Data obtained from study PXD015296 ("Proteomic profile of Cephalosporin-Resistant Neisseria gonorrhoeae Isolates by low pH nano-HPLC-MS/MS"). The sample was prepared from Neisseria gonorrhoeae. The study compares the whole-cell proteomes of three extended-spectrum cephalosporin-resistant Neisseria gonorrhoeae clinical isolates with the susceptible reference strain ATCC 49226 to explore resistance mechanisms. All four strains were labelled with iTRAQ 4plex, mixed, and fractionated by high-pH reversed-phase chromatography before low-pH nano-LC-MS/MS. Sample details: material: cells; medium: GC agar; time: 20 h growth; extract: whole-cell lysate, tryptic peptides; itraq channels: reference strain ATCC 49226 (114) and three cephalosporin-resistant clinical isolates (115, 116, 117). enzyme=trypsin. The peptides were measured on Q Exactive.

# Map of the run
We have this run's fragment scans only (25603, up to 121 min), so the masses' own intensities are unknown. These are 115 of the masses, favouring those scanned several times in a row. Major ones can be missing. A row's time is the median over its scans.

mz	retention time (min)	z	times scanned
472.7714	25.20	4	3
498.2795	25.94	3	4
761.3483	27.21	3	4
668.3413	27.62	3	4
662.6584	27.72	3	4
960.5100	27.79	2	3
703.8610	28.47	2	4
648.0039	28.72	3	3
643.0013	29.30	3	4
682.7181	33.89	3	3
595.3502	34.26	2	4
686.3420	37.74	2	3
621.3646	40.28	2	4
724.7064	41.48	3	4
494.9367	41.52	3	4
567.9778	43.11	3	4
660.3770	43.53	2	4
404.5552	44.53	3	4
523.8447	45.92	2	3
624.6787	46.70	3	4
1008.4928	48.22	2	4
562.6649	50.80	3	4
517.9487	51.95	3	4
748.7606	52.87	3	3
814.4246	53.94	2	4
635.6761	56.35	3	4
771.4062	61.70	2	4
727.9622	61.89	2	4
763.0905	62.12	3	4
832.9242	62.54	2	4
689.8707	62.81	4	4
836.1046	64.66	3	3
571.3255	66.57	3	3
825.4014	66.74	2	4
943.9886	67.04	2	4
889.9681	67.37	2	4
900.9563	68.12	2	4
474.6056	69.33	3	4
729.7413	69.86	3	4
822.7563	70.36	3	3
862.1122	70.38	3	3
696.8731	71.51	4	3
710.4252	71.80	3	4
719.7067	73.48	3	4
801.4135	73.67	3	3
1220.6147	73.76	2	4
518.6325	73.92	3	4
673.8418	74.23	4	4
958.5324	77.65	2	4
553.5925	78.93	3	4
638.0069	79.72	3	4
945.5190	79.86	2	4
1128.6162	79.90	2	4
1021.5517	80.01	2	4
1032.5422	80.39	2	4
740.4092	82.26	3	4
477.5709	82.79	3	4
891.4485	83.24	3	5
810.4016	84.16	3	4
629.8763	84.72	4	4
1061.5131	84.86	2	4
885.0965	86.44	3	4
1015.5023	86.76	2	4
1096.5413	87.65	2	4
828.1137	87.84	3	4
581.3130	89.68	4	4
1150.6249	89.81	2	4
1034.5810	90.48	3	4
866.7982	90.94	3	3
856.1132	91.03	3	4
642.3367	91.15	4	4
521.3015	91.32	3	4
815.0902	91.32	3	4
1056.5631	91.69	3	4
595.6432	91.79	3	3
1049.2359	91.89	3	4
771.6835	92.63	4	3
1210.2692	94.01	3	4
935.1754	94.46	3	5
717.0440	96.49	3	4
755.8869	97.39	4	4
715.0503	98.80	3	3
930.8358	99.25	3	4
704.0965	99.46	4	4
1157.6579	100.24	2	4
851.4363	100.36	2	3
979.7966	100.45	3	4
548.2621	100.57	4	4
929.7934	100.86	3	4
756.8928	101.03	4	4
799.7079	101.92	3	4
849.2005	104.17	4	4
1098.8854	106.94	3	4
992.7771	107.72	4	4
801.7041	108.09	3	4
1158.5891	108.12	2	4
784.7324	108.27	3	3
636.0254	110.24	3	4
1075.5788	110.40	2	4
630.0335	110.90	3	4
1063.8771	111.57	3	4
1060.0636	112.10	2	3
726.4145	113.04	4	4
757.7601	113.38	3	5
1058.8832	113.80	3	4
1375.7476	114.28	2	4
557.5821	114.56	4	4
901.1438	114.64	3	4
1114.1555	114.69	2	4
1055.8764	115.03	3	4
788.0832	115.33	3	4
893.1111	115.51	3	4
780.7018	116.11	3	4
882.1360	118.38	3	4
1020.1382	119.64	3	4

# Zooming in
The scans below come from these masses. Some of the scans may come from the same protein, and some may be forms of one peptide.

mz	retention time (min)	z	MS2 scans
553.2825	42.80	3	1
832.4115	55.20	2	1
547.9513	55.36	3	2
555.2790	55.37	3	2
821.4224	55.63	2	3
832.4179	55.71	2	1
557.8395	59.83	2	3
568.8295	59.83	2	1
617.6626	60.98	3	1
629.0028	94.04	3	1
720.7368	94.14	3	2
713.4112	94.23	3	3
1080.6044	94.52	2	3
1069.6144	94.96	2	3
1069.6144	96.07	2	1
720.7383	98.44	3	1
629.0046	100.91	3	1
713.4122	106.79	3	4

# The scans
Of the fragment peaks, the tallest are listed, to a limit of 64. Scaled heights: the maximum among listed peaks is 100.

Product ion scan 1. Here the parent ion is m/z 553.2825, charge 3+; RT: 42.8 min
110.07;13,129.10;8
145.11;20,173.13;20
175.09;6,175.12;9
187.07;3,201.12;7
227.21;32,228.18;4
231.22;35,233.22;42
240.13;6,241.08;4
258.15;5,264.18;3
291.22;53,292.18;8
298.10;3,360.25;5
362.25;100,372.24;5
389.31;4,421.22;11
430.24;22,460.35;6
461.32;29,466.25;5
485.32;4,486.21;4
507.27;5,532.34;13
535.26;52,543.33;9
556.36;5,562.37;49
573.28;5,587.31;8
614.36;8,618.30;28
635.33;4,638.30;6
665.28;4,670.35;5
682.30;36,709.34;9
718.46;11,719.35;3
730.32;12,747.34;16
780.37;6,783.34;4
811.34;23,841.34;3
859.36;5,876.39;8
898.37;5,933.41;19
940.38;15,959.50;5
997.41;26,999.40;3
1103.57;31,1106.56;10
Proposed sequence: [iTRAQ4plex]-FENM[Oxidation]EEGVTVAK[iTRAQ4plex]
Confidence: 99%
Could also be: none
From: DNA-directed RNA polymerase subunit beta' (rpoC, Q5F5R6)
Assignments:
362.25 → y2
291.22 → y1
535.26 → b3
562.37 → y4
682.30 → b4
461.32 → y3
618.30 → b4-CH4SO
997.41 → b7
811.34 → b5
173.13 → int(VT-CO)
145.11 → tag ion
933.41 → b7-CH4SO
747.34 → b5-CH4SO
940.38 → b6
421.22 → b2
718.46 → y6
1106.56 → y9-NH3
292.18 → b1
876.39 → b6-CH4SO
201.12 → int(VT)
240.13 → int(GVT-H2O)
258.15 → int(GVT)
507.27 → a3
187.07 → int(EG)
264.18 → a1

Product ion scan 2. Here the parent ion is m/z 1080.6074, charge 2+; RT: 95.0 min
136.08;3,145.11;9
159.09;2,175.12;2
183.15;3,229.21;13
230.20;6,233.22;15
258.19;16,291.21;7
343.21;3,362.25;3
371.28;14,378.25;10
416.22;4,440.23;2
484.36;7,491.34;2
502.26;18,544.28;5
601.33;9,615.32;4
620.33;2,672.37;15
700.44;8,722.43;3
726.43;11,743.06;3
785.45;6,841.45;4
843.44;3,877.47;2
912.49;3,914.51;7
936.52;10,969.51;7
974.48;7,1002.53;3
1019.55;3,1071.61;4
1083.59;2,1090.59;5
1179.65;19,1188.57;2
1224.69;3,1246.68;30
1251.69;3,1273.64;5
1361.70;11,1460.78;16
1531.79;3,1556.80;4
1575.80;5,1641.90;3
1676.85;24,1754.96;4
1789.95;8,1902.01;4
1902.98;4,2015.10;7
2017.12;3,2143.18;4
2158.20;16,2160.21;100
Proposed sequence: [iTRAQ4plex]-LIITDVDGVAYETLISK[iTRAQ4plex] with a sodium ion in place of a proton (+21.982 Da) (unlocalised)
Confidence: 90%
Could also be: none
From: DNA-directed RNA polymerase subunit beta' (rpoC, Q5F5R6)
Assignments:
2160.21 → parent
1246.68 → y10
1676.85 → y14
1460.78 → y12
258.19 → b1
371.28 → b2
1361.70 → y11
378.25 → y2
145.11 → tag ion
700.44 → b5
1789.95 → y15
484.36 → b3
291.21 → y1
230.20 → a1
1090.59 → y8
1575.80 → y13
1556.80 → b13
615.32 → y10-NH3++
1019.55 → y7
136.08 → immonium Y
1002.53 → y7-NH3

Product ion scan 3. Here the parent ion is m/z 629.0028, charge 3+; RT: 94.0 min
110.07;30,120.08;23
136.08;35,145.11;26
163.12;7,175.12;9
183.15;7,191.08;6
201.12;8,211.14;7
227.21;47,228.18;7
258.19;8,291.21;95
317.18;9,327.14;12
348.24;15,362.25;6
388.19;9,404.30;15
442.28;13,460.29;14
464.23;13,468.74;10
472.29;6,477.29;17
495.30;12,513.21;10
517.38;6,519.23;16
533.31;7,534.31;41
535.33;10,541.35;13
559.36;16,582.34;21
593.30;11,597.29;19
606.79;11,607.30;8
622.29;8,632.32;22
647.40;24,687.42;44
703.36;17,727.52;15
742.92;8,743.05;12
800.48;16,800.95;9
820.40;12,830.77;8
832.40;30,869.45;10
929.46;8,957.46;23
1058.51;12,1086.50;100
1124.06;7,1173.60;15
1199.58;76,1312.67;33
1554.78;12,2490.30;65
Proposed sequence: [iTRAQ4plex]-DAGMLAEITGTVSFGK[iTRAQ4plex]
Confidence: 99%
Could also be: none
From: DNA-directed RNA polymerase subunit beta' (rpoC, Q5F5R6)
Assignments:
291.21 → y1
832.40 → b7
145.11 → tag ion
120.08 → immonium F
632.32 → b5
582.34 → y4
477.29 → y3-H2O
703.36 → b6
519.23 → b4
348.24 → y2
495.30 → y3
388.19 → b3

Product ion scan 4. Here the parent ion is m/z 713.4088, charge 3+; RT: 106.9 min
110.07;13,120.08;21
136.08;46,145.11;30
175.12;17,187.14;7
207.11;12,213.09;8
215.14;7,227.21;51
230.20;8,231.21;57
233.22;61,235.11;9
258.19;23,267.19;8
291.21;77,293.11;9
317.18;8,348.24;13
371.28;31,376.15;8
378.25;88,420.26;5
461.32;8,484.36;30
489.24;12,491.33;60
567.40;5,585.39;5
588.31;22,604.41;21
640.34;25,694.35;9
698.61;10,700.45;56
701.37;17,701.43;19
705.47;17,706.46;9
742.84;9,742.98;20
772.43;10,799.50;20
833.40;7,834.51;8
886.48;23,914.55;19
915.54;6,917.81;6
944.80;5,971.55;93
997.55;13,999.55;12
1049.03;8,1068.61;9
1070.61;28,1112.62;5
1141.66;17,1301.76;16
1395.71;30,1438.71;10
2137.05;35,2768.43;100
Relative to scan 2, this peptide measures about 22.00 Da lighter. The peaks in common include scan 2's b1, b2, b3, y1 and y2. Moved by the same mass: scan 2's y7 to 997.55, y8 to 1068.61.
Proposed sequence: [iTRAQ4plex]-LIITDVDGVAYETLISK[iTRAQ4plex]
Confidence: 99%
Could also be: none
From: DNA-directed RNA polymerase subunit beta' (rpoC, Q5F5R6)
Assignments:
971.55 → b8
378.25 → y2
291.21 → y1
491.33 → y3
136.08 → immonium Y
371.28 → b2
145.11 → tag ion
484.36 → b3
1070.61 → b9
258.19 → b1
604.41 → y4
799.50 → b6
914.55 → b7
705.47 → y5
1141.66 → b10
997.55 → y7
207.11 → int(AY-CO)
1068.61 → y8
293.11 → int(YE)
235.11 → int(AY)
834.51 → y6
230.20 → a1
187.14 → int(IT-CO)
215.14 → int(IT)
567.40 → b4-H2O

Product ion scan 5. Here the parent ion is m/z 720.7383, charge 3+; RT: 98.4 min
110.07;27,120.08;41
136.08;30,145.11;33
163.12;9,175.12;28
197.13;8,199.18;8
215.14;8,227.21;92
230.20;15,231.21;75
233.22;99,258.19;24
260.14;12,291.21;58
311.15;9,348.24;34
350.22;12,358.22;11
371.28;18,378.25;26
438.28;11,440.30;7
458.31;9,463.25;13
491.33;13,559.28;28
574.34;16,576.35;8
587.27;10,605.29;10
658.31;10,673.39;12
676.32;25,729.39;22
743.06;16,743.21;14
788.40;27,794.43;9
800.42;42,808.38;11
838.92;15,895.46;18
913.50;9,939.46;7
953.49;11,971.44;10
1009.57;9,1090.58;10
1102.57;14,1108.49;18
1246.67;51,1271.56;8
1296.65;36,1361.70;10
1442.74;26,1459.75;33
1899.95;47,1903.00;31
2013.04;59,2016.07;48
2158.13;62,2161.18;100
The same neutral mass as scan 2, at another charge, but 3 min later. The peaks in common include that scan's b1, b2, y1, y2, y8, y10 and y11.
Proposed sequence: [iTRAQ4plex]-LIITDVDGVAYETLISK[iTRAQ4plex] with a sodium ion in place of a proton (+21.982 Da); the site is not settled
Confidence: 90%
Could also be: none
From: DNA-directed RNA polymerase subunit beta' (rpoC, Q5F5R6)
Assignments:
291.21 → y1
1246.67 → y10
145.11 → tag ion
1903.00 → y16
136.08 → immonium Y
788.40 → y13++
1442.74 → y12-H2O
378.25 → y2
258.19 → b1
371.28 → b2
895.46 → y15++
838.92 → y14++
230.20 → a1
491.33 → y3
1361.70 → y11
1090.58 → y8

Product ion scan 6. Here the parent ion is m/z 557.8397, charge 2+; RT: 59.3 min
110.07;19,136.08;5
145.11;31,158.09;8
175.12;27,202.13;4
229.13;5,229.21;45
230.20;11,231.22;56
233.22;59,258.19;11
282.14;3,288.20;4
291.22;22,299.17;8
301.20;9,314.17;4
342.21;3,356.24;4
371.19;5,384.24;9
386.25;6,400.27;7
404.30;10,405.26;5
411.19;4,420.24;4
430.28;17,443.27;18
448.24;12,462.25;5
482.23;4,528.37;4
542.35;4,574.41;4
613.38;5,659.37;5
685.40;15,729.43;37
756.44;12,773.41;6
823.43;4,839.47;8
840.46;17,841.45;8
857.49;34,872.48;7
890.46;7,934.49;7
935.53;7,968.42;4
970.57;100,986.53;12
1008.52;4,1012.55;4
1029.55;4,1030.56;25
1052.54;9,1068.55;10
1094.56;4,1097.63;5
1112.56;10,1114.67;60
Proposed sequence: [iTRAQ4plex]-LQGIEALAR
Confidence: 99%
Could also be: none
From: DNA-directed RNA polymerase subunit beta' (rpoC, Q5F5R6)
Assignments:
1114.67 → parent
729.43 → y7
857.49 → y8
145.11 → tag ion
175.12 → y1
443.27 → b3
430.28 → y4
840.46 → y8-NH3
685.40 → b5
756.44 → b6
258.19 → b1
230.20 → a1
299.17 → int(QGI)
158.09 → y1-NH3
839.47 → y8-H2O
386.25 → b2
229.13 → y2-NH3
371.19 → int(GIEA)
420.24 → y8-H2O++
314.17 → int(IEA)
342.21 → y3-NH3

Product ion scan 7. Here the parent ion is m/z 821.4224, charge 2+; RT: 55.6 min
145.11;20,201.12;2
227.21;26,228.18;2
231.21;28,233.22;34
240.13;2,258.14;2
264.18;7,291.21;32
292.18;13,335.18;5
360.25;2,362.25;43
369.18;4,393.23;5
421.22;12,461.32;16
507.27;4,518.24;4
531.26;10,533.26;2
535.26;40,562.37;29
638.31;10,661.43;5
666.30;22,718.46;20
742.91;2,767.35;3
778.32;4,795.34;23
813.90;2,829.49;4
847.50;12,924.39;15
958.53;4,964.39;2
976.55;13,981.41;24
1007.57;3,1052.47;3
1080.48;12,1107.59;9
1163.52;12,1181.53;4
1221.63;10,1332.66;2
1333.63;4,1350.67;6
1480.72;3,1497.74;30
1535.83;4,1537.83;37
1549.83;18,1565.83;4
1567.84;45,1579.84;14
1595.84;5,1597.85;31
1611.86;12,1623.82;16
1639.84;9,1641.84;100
Against scan 1, the neutral mass is about 16.00 Da lighter. Shared peaks include that scan's b1, b2, b3, y1, y2, y3, y4 and y6. Moved by the same mass: that scan's b4 to 666.30, b5 to 795.34, b6 to 924.39, b7 to 981.41.
Proposed sequence: [iTRAQ4plex]-FENMEEGVTVAK[iTRAQ4plex]
Confidence: 99%
Could also be: none
From: DNA-directed RNA polymerase subunit beta' (rpoC, Q5F5R6)
Assignments:
1641.84 → parent
362.25 → y2
535.26 → b3
291.21 → y1
562.37 → y4
981.41 → b7
795.34 → b5
666.30 → b4
718.46 → y6
145.11 → tag ion
461.32 → y3
924.39 → b6
292.18 → b1
976.55 → y8
847.50 → y7
1080.48 → b8
1163.52 → b9-H2O
421.22 → b2
638.31 → a4
1221.63 → y10
1107.59 → y9
264.18 → a1
1350.67 → y11
661.43 → y5
393.23 → a2
1181.53 → b9
958.53 → y8-H2O
778.32 → b5-NH3
507.27 → a3
518.24 → b3-NH3
1333.63 → b11-H2O
829.49 → y7-H2O
767.35 → a5
240.13 → int(GVT-H2O)
258.14 → int(GVT)
1332.66 → y11-H2O
201.12 → int(VT)

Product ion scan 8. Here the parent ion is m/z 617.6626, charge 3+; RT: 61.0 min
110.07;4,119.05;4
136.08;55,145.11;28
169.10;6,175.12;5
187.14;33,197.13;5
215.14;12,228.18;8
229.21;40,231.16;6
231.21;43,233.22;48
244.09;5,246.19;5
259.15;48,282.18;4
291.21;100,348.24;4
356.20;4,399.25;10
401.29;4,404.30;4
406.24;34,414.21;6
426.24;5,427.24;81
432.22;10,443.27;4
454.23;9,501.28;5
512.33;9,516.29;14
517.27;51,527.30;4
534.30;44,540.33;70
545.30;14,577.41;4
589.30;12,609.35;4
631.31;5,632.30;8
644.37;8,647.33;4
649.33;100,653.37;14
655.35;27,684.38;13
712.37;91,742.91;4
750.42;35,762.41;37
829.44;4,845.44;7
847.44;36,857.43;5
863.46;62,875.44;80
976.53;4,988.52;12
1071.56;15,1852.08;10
Proposed sequence: [iTRAQ4plex]-GETIVDGAVDPHDILR
Confidence: 90%
Could also be: none
From: DNA-directed RNA polymerase subunit beta' (rpoC, Q5F5R6)
Assignments:
847.44 → y7-H2O
750.42 → y6
145.11 → tag ion
653.37 → y5
545.30 → b4
432.22 → b3
644.37 → b5
414.21 → b3-H2O
175.12 → y1
110.07 → immonium H
527.30 → b4-H2O
401.29 → y3

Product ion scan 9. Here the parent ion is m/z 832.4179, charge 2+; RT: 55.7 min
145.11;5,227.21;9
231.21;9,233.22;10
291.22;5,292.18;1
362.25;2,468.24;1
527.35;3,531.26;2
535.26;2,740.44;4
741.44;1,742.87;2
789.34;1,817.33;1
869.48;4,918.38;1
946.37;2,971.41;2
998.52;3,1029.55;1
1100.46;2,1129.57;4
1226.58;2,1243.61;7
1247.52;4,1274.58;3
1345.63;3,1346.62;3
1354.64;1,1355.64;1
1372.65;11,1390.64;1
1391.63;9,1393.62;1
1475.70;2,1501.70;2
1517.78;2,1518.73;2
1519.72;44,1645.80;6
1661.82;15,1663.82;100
Against scan 7, this peptide measures about 21.99 Da heavier. Shared peaks include scan 7's b1, b3, y1 and y2. Shifted by that mass: that scan's b6 to 946.37, y7 to 869.48, y8 to 998.52, y9 to 1129.57, y10 to 1243.61.
Proposed sequence: [iTRAQ4plex]-FENMEEGVTVAK[iTRAQ4plex] and a sodium ion in place of a proton (+21.982 Da), position not fixed by the fragments
Confidence: 90%
Could also be: none
From: DNA-directed RNA polymerase subunit beta' (rpoC, Q5F5R6)
Assignments:
1663.82 → parent
1372.65 → y11
1243.61 → y10
291.22 → y1
145.11 → tag ion
869.48 → y7
1129.57 → y9
998.52 → y8
1226.58 → y10-NH3
362.25 → y2
535.26 → b3
946.37 → b6
292.18 → b1
918.38 → a6
1355.64 → y11-NH3
1354.64 → y11-H2O

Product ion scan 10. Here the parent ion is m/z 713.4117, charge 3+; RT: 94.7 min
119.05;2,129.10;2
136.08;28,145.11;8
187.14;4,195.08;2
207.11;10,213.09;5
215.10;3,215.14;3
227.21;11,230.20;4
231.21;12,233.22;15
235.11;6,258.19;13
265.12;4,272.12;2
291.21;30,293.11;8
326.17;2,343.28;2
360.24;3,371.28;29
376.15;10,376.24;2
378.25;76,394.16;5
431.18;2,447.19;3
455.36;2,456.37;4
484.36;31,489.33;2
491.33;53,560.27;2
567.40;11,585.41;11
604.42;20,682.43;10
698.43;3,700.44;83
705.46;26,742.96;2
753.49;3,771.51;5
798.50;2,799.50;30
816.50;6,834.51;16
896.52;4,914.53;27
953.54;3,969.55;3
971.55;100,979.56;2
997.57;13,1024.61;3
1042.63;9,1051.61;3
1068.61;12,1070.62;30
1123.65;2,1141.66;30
Same precursor as scan 4, but 12 min earlier. Shared peaks include scan 4's y1, y2, y3, y4, y5, y6, y7 and y8.
Proposed sequence: [iTRAQ4plex]-LIITDVDGVAYETLISK[iTRAQ4plex]
Confidence: 99%
Could also be: none
From: DNA-directed RNA polymerase subunit beta' (rpoC, Q5F5R6)
Assignments:
971.55 → b8
700.44 → b5
378.25 → y2
491.33 → y3
484.36 → b3
1070.62 → b9
1141.66 → b10
799.50 → b6
291.21 → y1
371.28 → b2
136.08 → immonium Y
914.53 → b7
705.46 → y5
604.42 → y4
834.51 → y6
997.57 → y7
258.19 → b1
1068.61 → y8
567.40 → b4-H2O
585.41 → b4
207.11 → int(AY-CO)
376.15 → int(YET-H2O)
682.43 → b5-H2O
1042.63 → a9
145.11 → tag ion
293.11 → int(YE)
235.11 → int(AY)
816.50 → y6-H2O
394.16 → int(YET)
771.51 → a6
187.14 → int(IT-CO)
456.37 → a3
265.12 → int(YE-CO)
230.20 → a1
896.52 → b7-H2O
360.24 → y2-H2O
953.54 → b8-H2O
215.14 → int(IT)
215.10 → int(DV)
979.56 → y7-H2O
272.12 → int(VDG)
343.28 → a2
1123.65 → b10-H2O
431.18 → int(TDVD)

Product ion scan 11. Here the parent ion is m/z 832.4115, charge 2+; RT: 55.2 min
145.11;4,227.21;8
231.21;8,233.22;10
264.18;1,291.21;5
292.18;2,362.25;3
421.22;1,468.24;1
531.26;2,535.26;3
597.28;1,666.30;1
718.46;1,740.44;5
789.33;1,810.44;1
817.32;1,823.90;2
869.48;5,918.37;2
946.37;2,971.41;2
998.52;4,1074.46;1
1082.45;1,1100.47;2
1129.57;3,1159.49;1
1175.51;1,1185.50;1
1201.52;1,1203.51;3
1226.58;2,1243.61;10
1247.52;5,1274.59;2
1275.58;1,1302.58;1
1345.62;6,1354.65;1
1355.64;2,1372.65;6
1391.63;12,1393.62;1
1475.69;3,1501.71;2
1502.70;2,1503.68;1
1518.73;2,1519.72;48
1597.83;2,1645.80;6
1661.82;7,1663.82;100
The same precursor as scan 9. Recurring here: scan 9's b6, y1, y2, y7, y8, y9, y10 and y11.
Proposed sequence: [iTRAQ4plex]-FENMEEGVTVAK[iTRAQ4plex] + a sodium ion in place of a proton (+21.982 Da) (site open)
Confidence: 90%
Could also be: none
From: DNA-directed RNA polymerase subunit beta' (rpoC, Q5F5R6)
Assignments:
1663.82 → parent
1243.61 → y10
1372.65 → y11
869.48 → y7
291.21 → y1
998.52 → y8
145.11 → tag ion
1203.51 → b9
535.26 → b3
362.25 → y2
1129.57 → y9
946.37 → b6
1226.58 → y10-NH3
918.37 → a6
823.90 → parent-NH3++
292.18 → b1
1175.51 → a9
1354.65 → y11-H2O
1302.58 → b10
1185.50 → b9-H2O
666.30 → b4
421.22 → b2
264.18 → a1
718.46 → y6

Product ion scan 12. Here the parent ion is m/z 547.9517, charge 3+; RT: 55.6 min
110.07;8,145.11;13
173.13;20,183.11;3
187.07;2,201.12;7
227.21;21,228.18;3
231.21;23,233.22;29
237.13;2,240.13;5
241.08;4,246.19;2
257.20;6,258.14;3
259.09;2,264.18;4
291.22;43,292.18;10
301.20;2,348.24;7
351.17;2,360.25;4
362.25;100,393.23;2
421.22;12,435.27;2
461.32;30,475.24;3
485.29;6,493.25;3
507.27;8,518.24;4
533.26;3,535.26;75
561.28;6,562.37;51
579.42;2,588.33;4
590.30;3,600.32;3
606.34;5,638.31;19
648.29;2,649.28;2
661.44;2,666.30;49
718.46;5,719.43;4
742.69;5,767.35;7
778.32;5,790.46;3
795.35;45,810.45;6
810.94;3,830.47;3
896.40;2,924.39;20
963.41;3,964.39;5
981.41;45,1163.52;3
Same neutral mass as scan 7, at another charge and at about the same time. Recurring here: that scan's b6, b7, y1, y2, y3, y4, y5 and y6.
Proposed sequence: [iTRAQ4plex]-FENMEEGVTVAK[iTRAQ4plex]
Confidence: 99%
Could also be: none
From: DNA-directed RNA polymerase subunit beta' (rpoC, Q5F5R6)
Assignments:
362.25 → y2
535.26 → b3
562.37 → y4
666.30 → b4
795.35 → b5
981.41 → b7
291.22 → y1
461.32 → y3
173.13 → int(VT-CO)
924.39 → b6
638.31 → a4
145.11 → tag ion
421.22 → b2
292.18 → b1
507.27 → a3
767.35 → a5
201.12 → int(VT)
240.13 → int(GVT-H2O)
718.46 → y6
778.32 → b5-NH3
264.18 → a1
241.08 → int(EE-H2O)
518.24 → b3-NH3
830.47 → y7-NH3
963.41 → b7-H2O
1163.52 → b9-H2O
258.14 → int(GVT)
183.11 → int(VT-H2O)
259.09 → int(EE)
649.28 → b4-NH3
393.23 → a2
896.40 → a6
648.29 → b4-H2O
187.07 → int(EG)
661.44 → y5

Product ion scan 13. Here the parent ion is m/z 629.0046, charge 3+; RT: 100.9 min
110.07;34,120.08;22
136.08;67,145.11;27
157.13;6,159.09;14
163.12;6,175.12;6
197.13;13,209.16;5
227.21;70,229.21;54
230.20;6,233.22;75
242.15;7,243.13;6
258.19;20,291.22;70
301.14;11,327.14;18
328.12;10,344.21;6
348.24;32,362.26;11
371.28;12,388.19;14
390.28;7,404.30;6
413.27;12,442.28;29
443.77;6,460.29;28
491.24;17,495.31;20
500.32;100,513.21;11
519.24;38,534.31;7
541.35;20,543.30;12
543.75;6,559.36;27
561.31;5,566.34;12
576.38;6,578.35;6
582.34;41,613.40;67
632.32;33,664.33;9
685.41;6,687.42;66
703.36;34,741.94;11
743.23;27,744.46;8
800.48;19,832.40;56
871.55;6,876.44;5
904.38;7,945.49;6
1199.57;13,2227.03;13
Same precursor as scan 3, but 7 min later. Recurring here: scan 3's b4, b5, b6, b7, y1, y2, y3 and y4.
Proposed sequence: [iTRAQ4plex]-DAGMLAEITGTVSFGK[iTRAQ4plex]
Confidence: 99%
Could also be: none
From: DNA-directed RNA polymerase subunit beta' (rpoC, Q5F5R6)
Assignments:
291.22 → y1
832.40 → b7
582.34 → y4
519.24 → b4
703.36 → b6
632.32 → b5
348.24 → y2
145.11 → tag ion
120.08 → immonium F
495.31 → y3
491.24 → a4
388.19 → b3
945.49 → b8

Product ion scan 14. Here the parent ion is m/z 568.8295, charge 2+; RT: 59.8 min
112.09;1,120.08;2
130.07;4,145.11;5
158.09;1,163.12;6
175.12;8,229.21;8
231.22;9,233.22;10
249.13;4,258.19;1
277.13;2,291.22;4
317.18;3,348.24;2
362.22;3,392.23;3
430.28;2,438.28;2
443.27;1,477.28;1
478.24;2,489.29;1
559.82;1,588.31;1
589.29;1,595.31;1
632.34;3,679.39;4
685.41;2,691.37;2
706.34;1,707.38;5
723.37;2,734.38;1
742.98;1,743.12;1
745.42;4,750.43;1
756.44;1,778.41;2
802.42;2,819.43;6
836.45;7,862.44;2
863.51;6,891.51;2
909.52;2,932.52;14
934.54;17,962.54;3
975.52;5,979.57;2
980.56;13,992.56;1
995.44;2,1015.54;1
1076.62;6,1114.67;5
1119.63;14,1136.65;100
Proposed sequence: [iTRAQ4plex]-LQGIEALAR + a sodium ion in place of a proton (+21.982 Da) (site open)
Confidence: 40%
Could also be: none
From: DNA-directed RNA polymerase subunit beta' (rpoC, Q5F5R6), if the peptide is right
Assignments:
1136.65 → parent
934.54 → a8
175.12 → y1
863.51 → a7
145.11 → tag ion
707.38 → b5
679.39 → a5
962.54 → b8
430.28 → y4
891.51 → b7
778.41 → b6
862.44 → y8-NH3
258.19 → b1
750.43 → a6
443.27 → b3
559.82 → parent-H2O++
158.09 → y1-NH3
112.09 → immonium R-NH3
734.38 → y7-NH3

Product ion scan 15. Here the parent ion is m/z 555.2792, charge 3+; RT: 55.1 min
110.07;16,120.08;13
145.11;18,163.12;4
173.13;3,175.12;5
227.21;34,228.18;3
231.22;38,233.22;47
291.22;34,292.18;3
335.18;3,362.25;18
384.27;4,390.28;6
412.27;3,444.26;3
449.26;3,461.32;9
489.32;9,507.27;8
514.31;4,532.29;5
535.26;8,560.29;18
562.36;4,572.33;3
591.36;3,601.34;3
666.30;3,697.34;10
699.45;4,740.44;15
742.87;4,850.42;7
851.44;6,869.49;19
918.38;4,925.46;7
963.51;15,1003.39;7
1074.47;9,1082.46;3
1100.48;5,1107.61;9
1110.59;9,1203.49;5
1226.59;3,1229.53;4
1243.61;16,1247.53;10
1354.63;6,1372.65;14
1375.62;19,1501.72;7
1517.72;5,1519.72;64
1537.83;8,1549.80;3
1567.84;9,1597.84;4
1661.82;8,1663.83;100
Same neutral mass as scan 9, in a different charge state. Recurring here: that scan's b1, b3, y1, y2, y7, y10 and y11.
Proposed sequence: [iTRAQ4plex]-FENMEEGVTVAK[iTRAQ4plex] plus a sodium ion in place of a proton (+21.982 Da), site not determined
Confidence: 90%
Could also be: none
From: DNA-directed RNA polymerase subunit beta' (rpoC, Q5F5R6)
Assignments:
1663.83 → parent
291.22 → y1
869.49 → y7
362.25 → y2
145.11 → tag ion
1243.61 → y10
1372.65 → y11
120.08 → immonium F
461.32 → y3
535.26 → b3
507.27 → a3
1003.39 → b7
1354.63 → y11-H2O
1203.49 → b9
562.36 → y4
666.30 → b4
1226.59 → y10-NH3
292.18 → b1

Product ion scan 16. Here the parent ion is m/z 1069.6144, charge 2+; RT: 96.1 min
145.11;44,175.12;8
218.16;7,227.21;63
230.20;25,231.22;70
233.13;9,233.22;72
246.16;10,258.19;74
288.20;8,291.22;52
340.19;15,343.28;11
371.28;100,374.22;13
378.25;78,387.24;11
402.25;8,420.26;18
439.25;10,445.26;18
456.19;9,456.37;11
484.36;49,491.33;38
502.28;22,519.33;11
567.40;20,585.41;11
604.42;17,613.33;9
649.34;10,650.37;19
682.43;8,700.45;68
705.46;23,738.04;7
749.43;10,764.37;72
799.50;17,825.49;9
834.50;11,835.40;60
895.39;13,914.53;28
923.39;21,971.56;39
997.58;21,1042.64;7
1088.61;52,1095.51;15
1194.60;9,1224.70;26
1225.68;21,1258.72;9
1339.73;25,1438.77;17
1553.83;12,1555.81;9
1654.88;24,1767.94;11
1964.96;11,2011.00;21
The same neutral mass as scan 10, at another charge. Shared peaks include that scan's b8, y1, y2, y3, y4, y5, y6 and y7.
Proposed sequence: [iTRAQ4plex]-LIITDVDGVAYETLISK[iTRAQ4plex]
Confidence: 99%
Could also be: none
From: DNA-directed RNA polymerase subunit beta' (rpoC, Q5F5R6)
Assignments:
371.28 → b2
378.25 → y2
258.19 → b1
700.45 → b5
291.22 → y1
484.36 → b3
145.11 → tag ion
971.56 → b8
491.33 → y3
914.53 → b7
1224.70 → y10
230.20 → a1
1339.73 → y11
1654.88 → y14
705.46 → y5
997.58 → y7
567.40 → b4-H2O
799.50 → b6
604.42 → y4
1438.77 → y12
1553.83 → y13
456.37 → a3
1767.94 → y15
585.41 → b4
343.28 → a2
834.50 → y6
682.43 → b5-H2O

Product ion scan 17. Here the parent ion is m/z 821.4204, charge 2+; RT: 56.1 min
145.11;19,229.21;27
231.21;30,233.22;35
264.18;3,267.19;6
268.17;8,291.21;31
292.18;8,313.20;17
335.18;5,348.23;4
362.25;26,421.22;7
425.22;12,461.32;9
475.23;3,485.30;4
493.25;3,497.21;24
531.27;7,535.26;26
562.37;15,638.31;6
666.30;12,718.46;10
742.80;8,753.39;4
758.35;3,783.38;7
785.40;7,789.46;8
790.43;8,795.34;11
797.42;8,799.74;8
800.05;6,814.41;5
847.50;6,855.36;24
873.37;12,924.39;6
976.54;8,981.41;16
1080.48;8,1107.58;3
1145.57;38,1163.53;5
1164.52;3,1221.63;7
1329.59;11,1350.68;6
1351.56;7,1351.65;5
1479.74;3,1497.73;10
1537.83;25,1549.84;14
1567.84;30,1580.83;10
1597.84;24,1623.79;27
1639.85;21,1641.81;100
The same precursor as scan 7. Shared peaks include that scan's y3, y4, y6, y7, y8, y9, y10 and y11.
Proposed sequence: [iTRAQ4plex]-FENMEEGVTVAK[iTRAQ4plex]
Confidence: 99%
Could also be: none
From: DNA-directed RNA polymerase subunit beta' (rpoC, Q5F5R6)
Assignments:
291.21 → y1
362.25 → y2
535.26 → b3
145.11 → tag ion
981.41 → b7
562.37 → y4
666.30 → b4
795.34 → b5
718.46 → y6
461.32 → y3
1080.48 → b8
292.18 → b1
976.54 → y8
421.22 → b2
1221.63 → y10
924.39 → b6
847.50 → y7
638.31 → a4
1350.68 → y11
1163.53 → b9-H2O
1351.65 → b11
1164.52 → b9-NH3
1107.58 → y9
264.18 → a1

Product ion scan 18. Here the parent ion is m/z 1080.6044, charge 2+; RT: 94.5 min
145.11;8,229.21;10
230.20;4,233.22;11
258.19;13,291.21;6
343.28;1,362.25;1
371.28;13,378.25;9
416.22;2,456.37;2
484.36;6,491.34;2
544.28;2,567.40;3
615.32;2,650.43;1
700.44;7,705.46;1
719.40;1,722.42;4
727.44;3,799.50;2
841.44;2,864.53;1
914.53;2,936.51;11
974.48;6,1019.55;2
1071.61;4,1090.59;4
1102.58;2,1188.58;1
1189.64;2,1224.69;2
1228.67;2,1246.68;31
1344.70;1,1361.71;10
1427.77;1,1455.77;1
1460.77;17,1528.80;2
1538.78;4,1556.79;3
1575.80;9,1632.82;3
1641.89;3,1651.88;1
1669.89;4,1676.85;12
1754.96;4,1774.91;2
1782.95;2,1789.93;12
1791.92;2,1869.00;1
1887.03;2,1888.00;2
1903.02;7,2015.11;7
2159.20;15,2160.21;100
Same neutral mass as scan 5, at another charge, but 4 min earlier. The peaks in common include that scan's b1, b2, y1, y2, y8, y10, y11 and y16.
Proposed sequence: [iTRAQ4plex]-LIITDVDGVAYETLISK[iTRAQ4plex] plus a sodium ion in place of a proton (+21.982 Da), site not determined
Confidence: 90%
Could also be: none
From: DNA-directed RNA polymerase subunit beta' (rpoC, Q5F5R6)
Assignments:
2160.21 → parent
1246.68 → y10
1460.77 → y12
371.28 → b2
258.19 → b1
1789.93 → y15
1676.85 → y14
1361.71 → y11
1575.80 → y13
378.25 → y2
145.11 → tag ion
700.44 → b5
1903.02 → y16
484.36 → b3
291.21 → y1
230.20 → a1
1754.96 → a15
1071.61 → parent-H2O++
1669.89 → b14
1538.78 → b13-H2O
1090.59 → y8
1556.79 → b13
1641.89 → a14
567.40 → b4-H2O
1019.55 → y7
615.32 → y10-NH3++
456.37 → a3
1228.67 → y10-H2O
1782.95 → b15
914.53 → b7
799.50 → b6
1528.80 → a13
1344.70 → y11-NH3
343.28 → a2
705.46 → y5
1651.88 → b14-H2O

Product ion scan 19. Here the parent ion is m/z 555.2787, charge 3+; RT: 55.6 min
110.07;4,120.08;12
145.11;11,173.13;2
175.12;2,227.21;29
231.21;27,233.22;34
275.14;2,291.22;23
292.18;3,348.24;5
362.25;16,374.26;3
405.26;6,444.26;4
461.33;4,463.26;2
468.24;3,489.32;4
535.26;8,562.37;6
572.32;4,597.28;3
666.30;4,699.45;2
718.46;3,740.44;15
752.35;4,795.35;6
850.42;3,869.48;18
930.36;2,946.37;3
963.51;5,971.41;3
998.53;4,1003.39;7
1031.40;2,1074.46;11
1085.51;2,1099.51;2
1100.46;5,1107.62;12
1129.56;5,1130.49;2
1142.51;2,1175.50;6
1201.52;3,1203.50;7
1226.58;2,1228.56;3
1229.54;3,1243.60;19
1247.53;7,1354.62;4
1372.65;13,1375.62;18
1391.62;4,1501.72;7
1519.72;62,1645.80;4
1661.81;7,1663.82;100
The same precursor as scan 15. Recurring here: scan 15's b9, y1, y2, y3, y4, y7, y10 and y11.
Proposed sequence: [iTRAQ4plex]-FENMEEGVTVAK[iTRAQ4plex] with a sodium ion in place of a proton (+21.982 Da); the site is not settled
Confidence: 90%
Could also be: none
From: DNA-directed RNA polymerase subunit beta' (rpoC, Q5F5R6)
Assignments:
1663.82 → parent
291.22 → y1
1243.60 → y10
869.48 → y7
362.25 → y2
1372.65 → y11
120.08 → immonium F
145.11 → tag ion
535.26 → b3
1003.39 → b7
1203.50 → b9
562.37 → y4
795.35 → b5
1129.56 → y9
461.33 → y3
666.30 → b4
1354.62 → y11-H2O
998.53 → y8
946.37 → b6
292.18 → b1
718.46 → y6
1226.58 → y10-NH3

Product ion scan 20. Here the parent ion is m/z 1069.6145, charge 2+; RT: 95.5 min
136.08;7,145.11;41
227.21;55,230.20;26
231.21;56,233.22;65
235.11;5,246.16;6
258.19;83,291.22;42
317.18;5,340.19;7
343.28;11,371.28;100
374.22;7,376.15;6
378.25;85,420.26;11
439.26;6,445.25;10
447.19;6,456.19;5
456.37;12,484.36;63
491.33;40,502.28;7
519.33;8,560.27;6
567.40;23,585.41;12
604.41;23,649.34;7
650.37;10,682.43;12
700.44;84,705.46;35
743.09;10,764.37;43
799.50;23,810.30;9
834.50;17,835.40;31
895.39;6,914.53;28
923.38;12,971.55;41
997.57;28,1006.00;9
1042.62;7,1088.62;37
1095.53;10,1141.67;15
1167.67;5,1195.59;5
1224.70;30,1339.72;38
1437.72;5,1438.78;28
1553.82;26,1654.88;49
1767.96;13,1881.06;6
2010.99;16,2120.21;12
The same precursor as scan 16. Shared peaks include that scan's y6, y7, y10, y11, y12, y13, y14 and y15.
Proposed sequence: [iTRAQ4plex]-LIITDVDGVAYETLISK[iTRAQ4plex]
Confidence: 99%
Could also be: none
From: DNA-directed RNA polymerase subunit beta' (rpoC, Q5F5R6)
Assignments:
371.28 → b2
378.25 → y2
700.44 → b5
258.19 → b1
484.36 → b3
1654.88 → y14
291.22 → y1
145.11 → tag ion
971.55 → b8
491.33 → y3
1339.72 → y11
705.46 → y5
1224.70 → y10
914.53 → b7
1438.78 → y12
997.57 → y7
1553.82 → y13
230.20 → a1
604.41 → y4
567.40 → b4-H2O
799.50 → b6
834.50 → y6
1141.67 → b10
1767.96 → y15
585.41 → b4
456.37 → a3
682.43 → b5-H2O
343.28 → a2
136.08 → immonium Y
1167.67 → y9
235.11 → int(AY)

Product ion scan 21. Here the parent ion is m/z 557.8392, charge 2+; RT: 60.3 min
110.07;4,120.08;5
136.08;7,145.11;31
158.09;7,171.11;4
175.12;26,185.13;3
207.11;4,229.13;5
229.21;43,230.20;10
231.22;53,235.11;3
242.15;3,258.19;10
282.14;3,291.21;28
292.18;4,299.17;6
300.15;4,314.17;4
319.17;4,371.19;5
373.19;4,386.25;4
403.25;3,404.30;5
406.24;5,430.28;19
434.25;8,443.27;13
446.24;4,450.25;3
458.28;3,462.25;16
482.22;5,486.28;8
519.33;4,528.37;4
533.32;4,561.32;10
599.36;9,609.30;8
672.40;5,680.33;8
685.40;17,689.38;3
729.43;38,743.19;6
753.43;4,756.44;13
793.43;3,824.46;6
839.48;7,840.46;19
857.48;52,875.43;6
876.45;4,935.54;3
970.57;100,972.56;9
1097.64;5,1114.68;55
Same precursor as scan 6. The peaks in common include that scan's b2, b3, b5, b6, y1, y4, y7 and y8.
Proposed sequence: [iTRAQ4plex]-LQGIEALAR
Confidence: 99%
Could also be: none
From: DNA-directed RNA polymerase subunit beta' (rpoC, Q5F5R6)
Assignments:
1114.68 → parent
857.48 → y8
729.43 → y7
145.11 → tag ion
175.12 → y1
430.28 → y4
840.46 → y8-NH3
685.40 → b5
756.44 → b6
443.27 → b3
258.19 → b1
230.20 → a1
158.09 → y1-NH3
839.48 → y8-H2O
299.17 → int(QGI)
229.13 → y2-NH3
672.40 → y6
371.19 → int(GIEA)
314.17 → int(IEA)
300.15 → int(GIE)
386.25 → b2
282.14 → int(GIE-H2O)

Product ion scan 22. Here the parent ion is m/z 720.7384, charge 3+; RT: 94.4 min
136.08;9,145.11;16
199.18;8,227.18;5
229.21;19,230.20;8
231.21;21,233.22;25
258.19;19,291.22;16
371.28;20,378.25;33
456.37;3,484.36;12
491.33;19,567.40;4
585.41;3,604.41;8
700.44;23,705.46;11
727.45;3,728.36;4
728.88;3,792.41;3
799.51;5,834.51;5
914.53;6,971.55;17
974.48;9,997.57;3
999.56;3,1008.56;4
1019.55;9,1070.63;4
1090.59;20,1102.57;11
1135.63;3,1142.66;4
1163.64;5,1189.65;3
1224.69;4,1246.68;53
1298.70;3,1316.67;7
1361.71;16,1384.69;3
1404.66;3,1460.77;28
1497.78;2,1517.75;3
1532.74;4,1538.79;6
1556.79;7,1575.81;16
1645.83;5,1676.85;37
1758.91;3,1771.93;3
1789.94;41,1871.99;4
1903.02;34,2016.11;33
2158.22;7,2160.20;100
Proposed sequence: none found

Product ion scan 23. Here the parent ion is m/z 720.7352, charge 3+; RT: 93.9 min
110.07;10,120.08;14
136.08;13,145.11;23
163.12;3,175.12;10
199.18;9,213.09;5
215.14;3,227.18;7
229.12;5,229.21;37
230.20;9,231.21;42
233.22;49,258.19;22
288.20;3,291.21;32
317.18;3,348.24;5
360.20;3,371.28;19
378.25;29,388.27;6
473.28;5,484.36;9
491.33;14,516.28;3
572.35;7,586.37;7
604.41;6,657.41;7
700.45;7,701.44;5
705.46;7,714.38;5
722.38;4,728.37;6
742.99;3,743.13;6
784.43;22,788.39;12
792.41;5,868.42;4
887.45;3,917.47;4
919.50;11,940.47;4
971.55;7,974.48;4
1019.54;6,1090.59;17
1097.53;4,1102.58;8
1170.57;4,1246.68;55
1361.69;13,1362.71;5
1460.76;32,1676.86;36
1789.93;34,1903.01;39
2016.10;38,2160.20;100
Same precursor as scan 5, but 5 min earlier. Shared peaks include that scan's y1, y2, y3, y8, y10, y11, y13++ and y16.
Proposed sequence: [iTRAQ4plex]-LIITDVDGVAYETLISK[iTRAQ4plex] + a sodium ion in place of a proton (+21.982 Da) (site open)
Confidence: 90%
Could also be: none
From: DNA-directed RNA polymerase subunit beta' (rpoC, Q5F5R6)
Assignments:
2160.20 → parent
1246.68 → y10
1903.01 → y16
1676.86 → y14
1789.93 → y15
291.21 → y1
1460.76 → y12
378.25 → y2
145.11 → tag ion
258.19 → b1
371.28 → b2
1090.59 → y8
491.33 → y3
1361.69 → y11
136.08 → immonium Y
788.39 → y13++
230.20 → a1
484.36 → b3
199.18 → int(II-CO)
705.46 → y5
971.55 → b8
227.18 → int(II)
604.41 → y4
1019.54 → y7
722.38 → y12-NH3++
215.14 → int(IT)

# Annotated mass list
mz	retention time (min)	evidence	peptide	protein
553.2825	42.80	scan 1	[iTRAQ4plex]-FENM[Oxidation]EEGVTVAK[iTRAQ4plex]	rpoC
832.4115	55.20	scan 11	[iTRAQ4plex]-FENMEEGVTVAK[iTRAQ4plex] with a sodium ion in place of a proton (+21.982 Da); the site is not settled	rpoC
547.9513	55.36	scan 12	[iTRAQ4plex]-FENMEEGVTVAK[iTRAQ4plex]	rpoC
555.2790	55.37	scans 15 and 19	[iTRAQ4plex]-FENMEEGVTVAK[iTRAQ4plex] and a sodium ion in place of a proton (+21.982 Da), position not fixed by the fragments	rpoC
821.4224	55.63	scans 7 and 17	[iTRAQ4plex]-FENMEEGVTVAK[iTRAQ4plex]	rpoC
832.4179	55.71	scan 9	[iTRAQ4plex]-FENMEEGVTVAK[iTRAQ4plex] with a sodium ion in place of a proton (+21.982 Da) (unlocalised)	rpoC
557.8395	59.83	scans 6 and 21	[iTRAQ4plex]-LQGIEALAR	rpoC
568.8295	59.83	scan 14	[iTRAQ4plex]-LQGIEALAR plus a sodium ion in place of a proton (+21.982 Da), site not determined (only a guess)	rpoC, if the peptide is right
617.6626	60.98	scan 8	[iTRAQ4plex]-GETIVDGAVDPHDILR	rpoC
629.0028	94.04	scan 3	[iTRAQ4plex]-DAGMLAEITGTVSFGK[iTRAQ4plex]	rpoC
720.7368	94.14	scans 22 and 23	[iTRAQ4plex]-LIITDVDGVAYETLISK[iTRAQ4plex], carrying a sodium ion in place of a proton (+21.982 Da) at an undetermined site	rpoC
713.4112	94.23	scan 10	[iTRAQ4plex]-LIITDVDGVAYETLISK[iTRAQ4plex]	rpoC
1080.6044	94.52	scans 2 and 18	[iTRAQ4plex]-LIITDVDGVAYETLISK[iTRAQ4plex] and a sodium ion in place of a proton (+21.982 Da), position not fixed by the fragments	rpoC
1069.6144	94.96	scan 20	[iTRAQ4plex]-LIITDVDGVAYETLISK[iTRAQ4plex]	rpoC
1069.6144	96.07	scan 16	[iTRAQ4plex]-LIITDVDGVAYETLISK[iTRAQ4plex]	rpoC
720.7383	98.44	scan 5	[iTRAQ4plex]-LIITDVDGVAYETLISK[iTRAQ4plex] plus a sodium ion in place of a proton (+21.982 Da), site not determined	rpoC
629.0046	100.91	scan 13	[iTRAQ4plex]-DAGMLAEITGTVSFGK[iTRAQ4plex]	rpoC
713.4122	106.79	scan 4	[iTRAQ4plex]-LIITDVDGVAYETLISK[iTRAQ4plex]	rpoC

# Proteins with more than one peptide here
- Scans 1, 2, 3, 4, 5, 6, 7, 8, 9, 10, 11, 12, 13, 15, 16, 17, 18, 19, 20, 21 and 23: 5 peptides of DNA-directed RNA polymerase subunit beta' (rpoC, Q5F5R6). These scans cover residues 1040-1051, 1156-1171, 1179-1195 and 1210-1234 of its 1391 residues. Scan 14 may belong here too.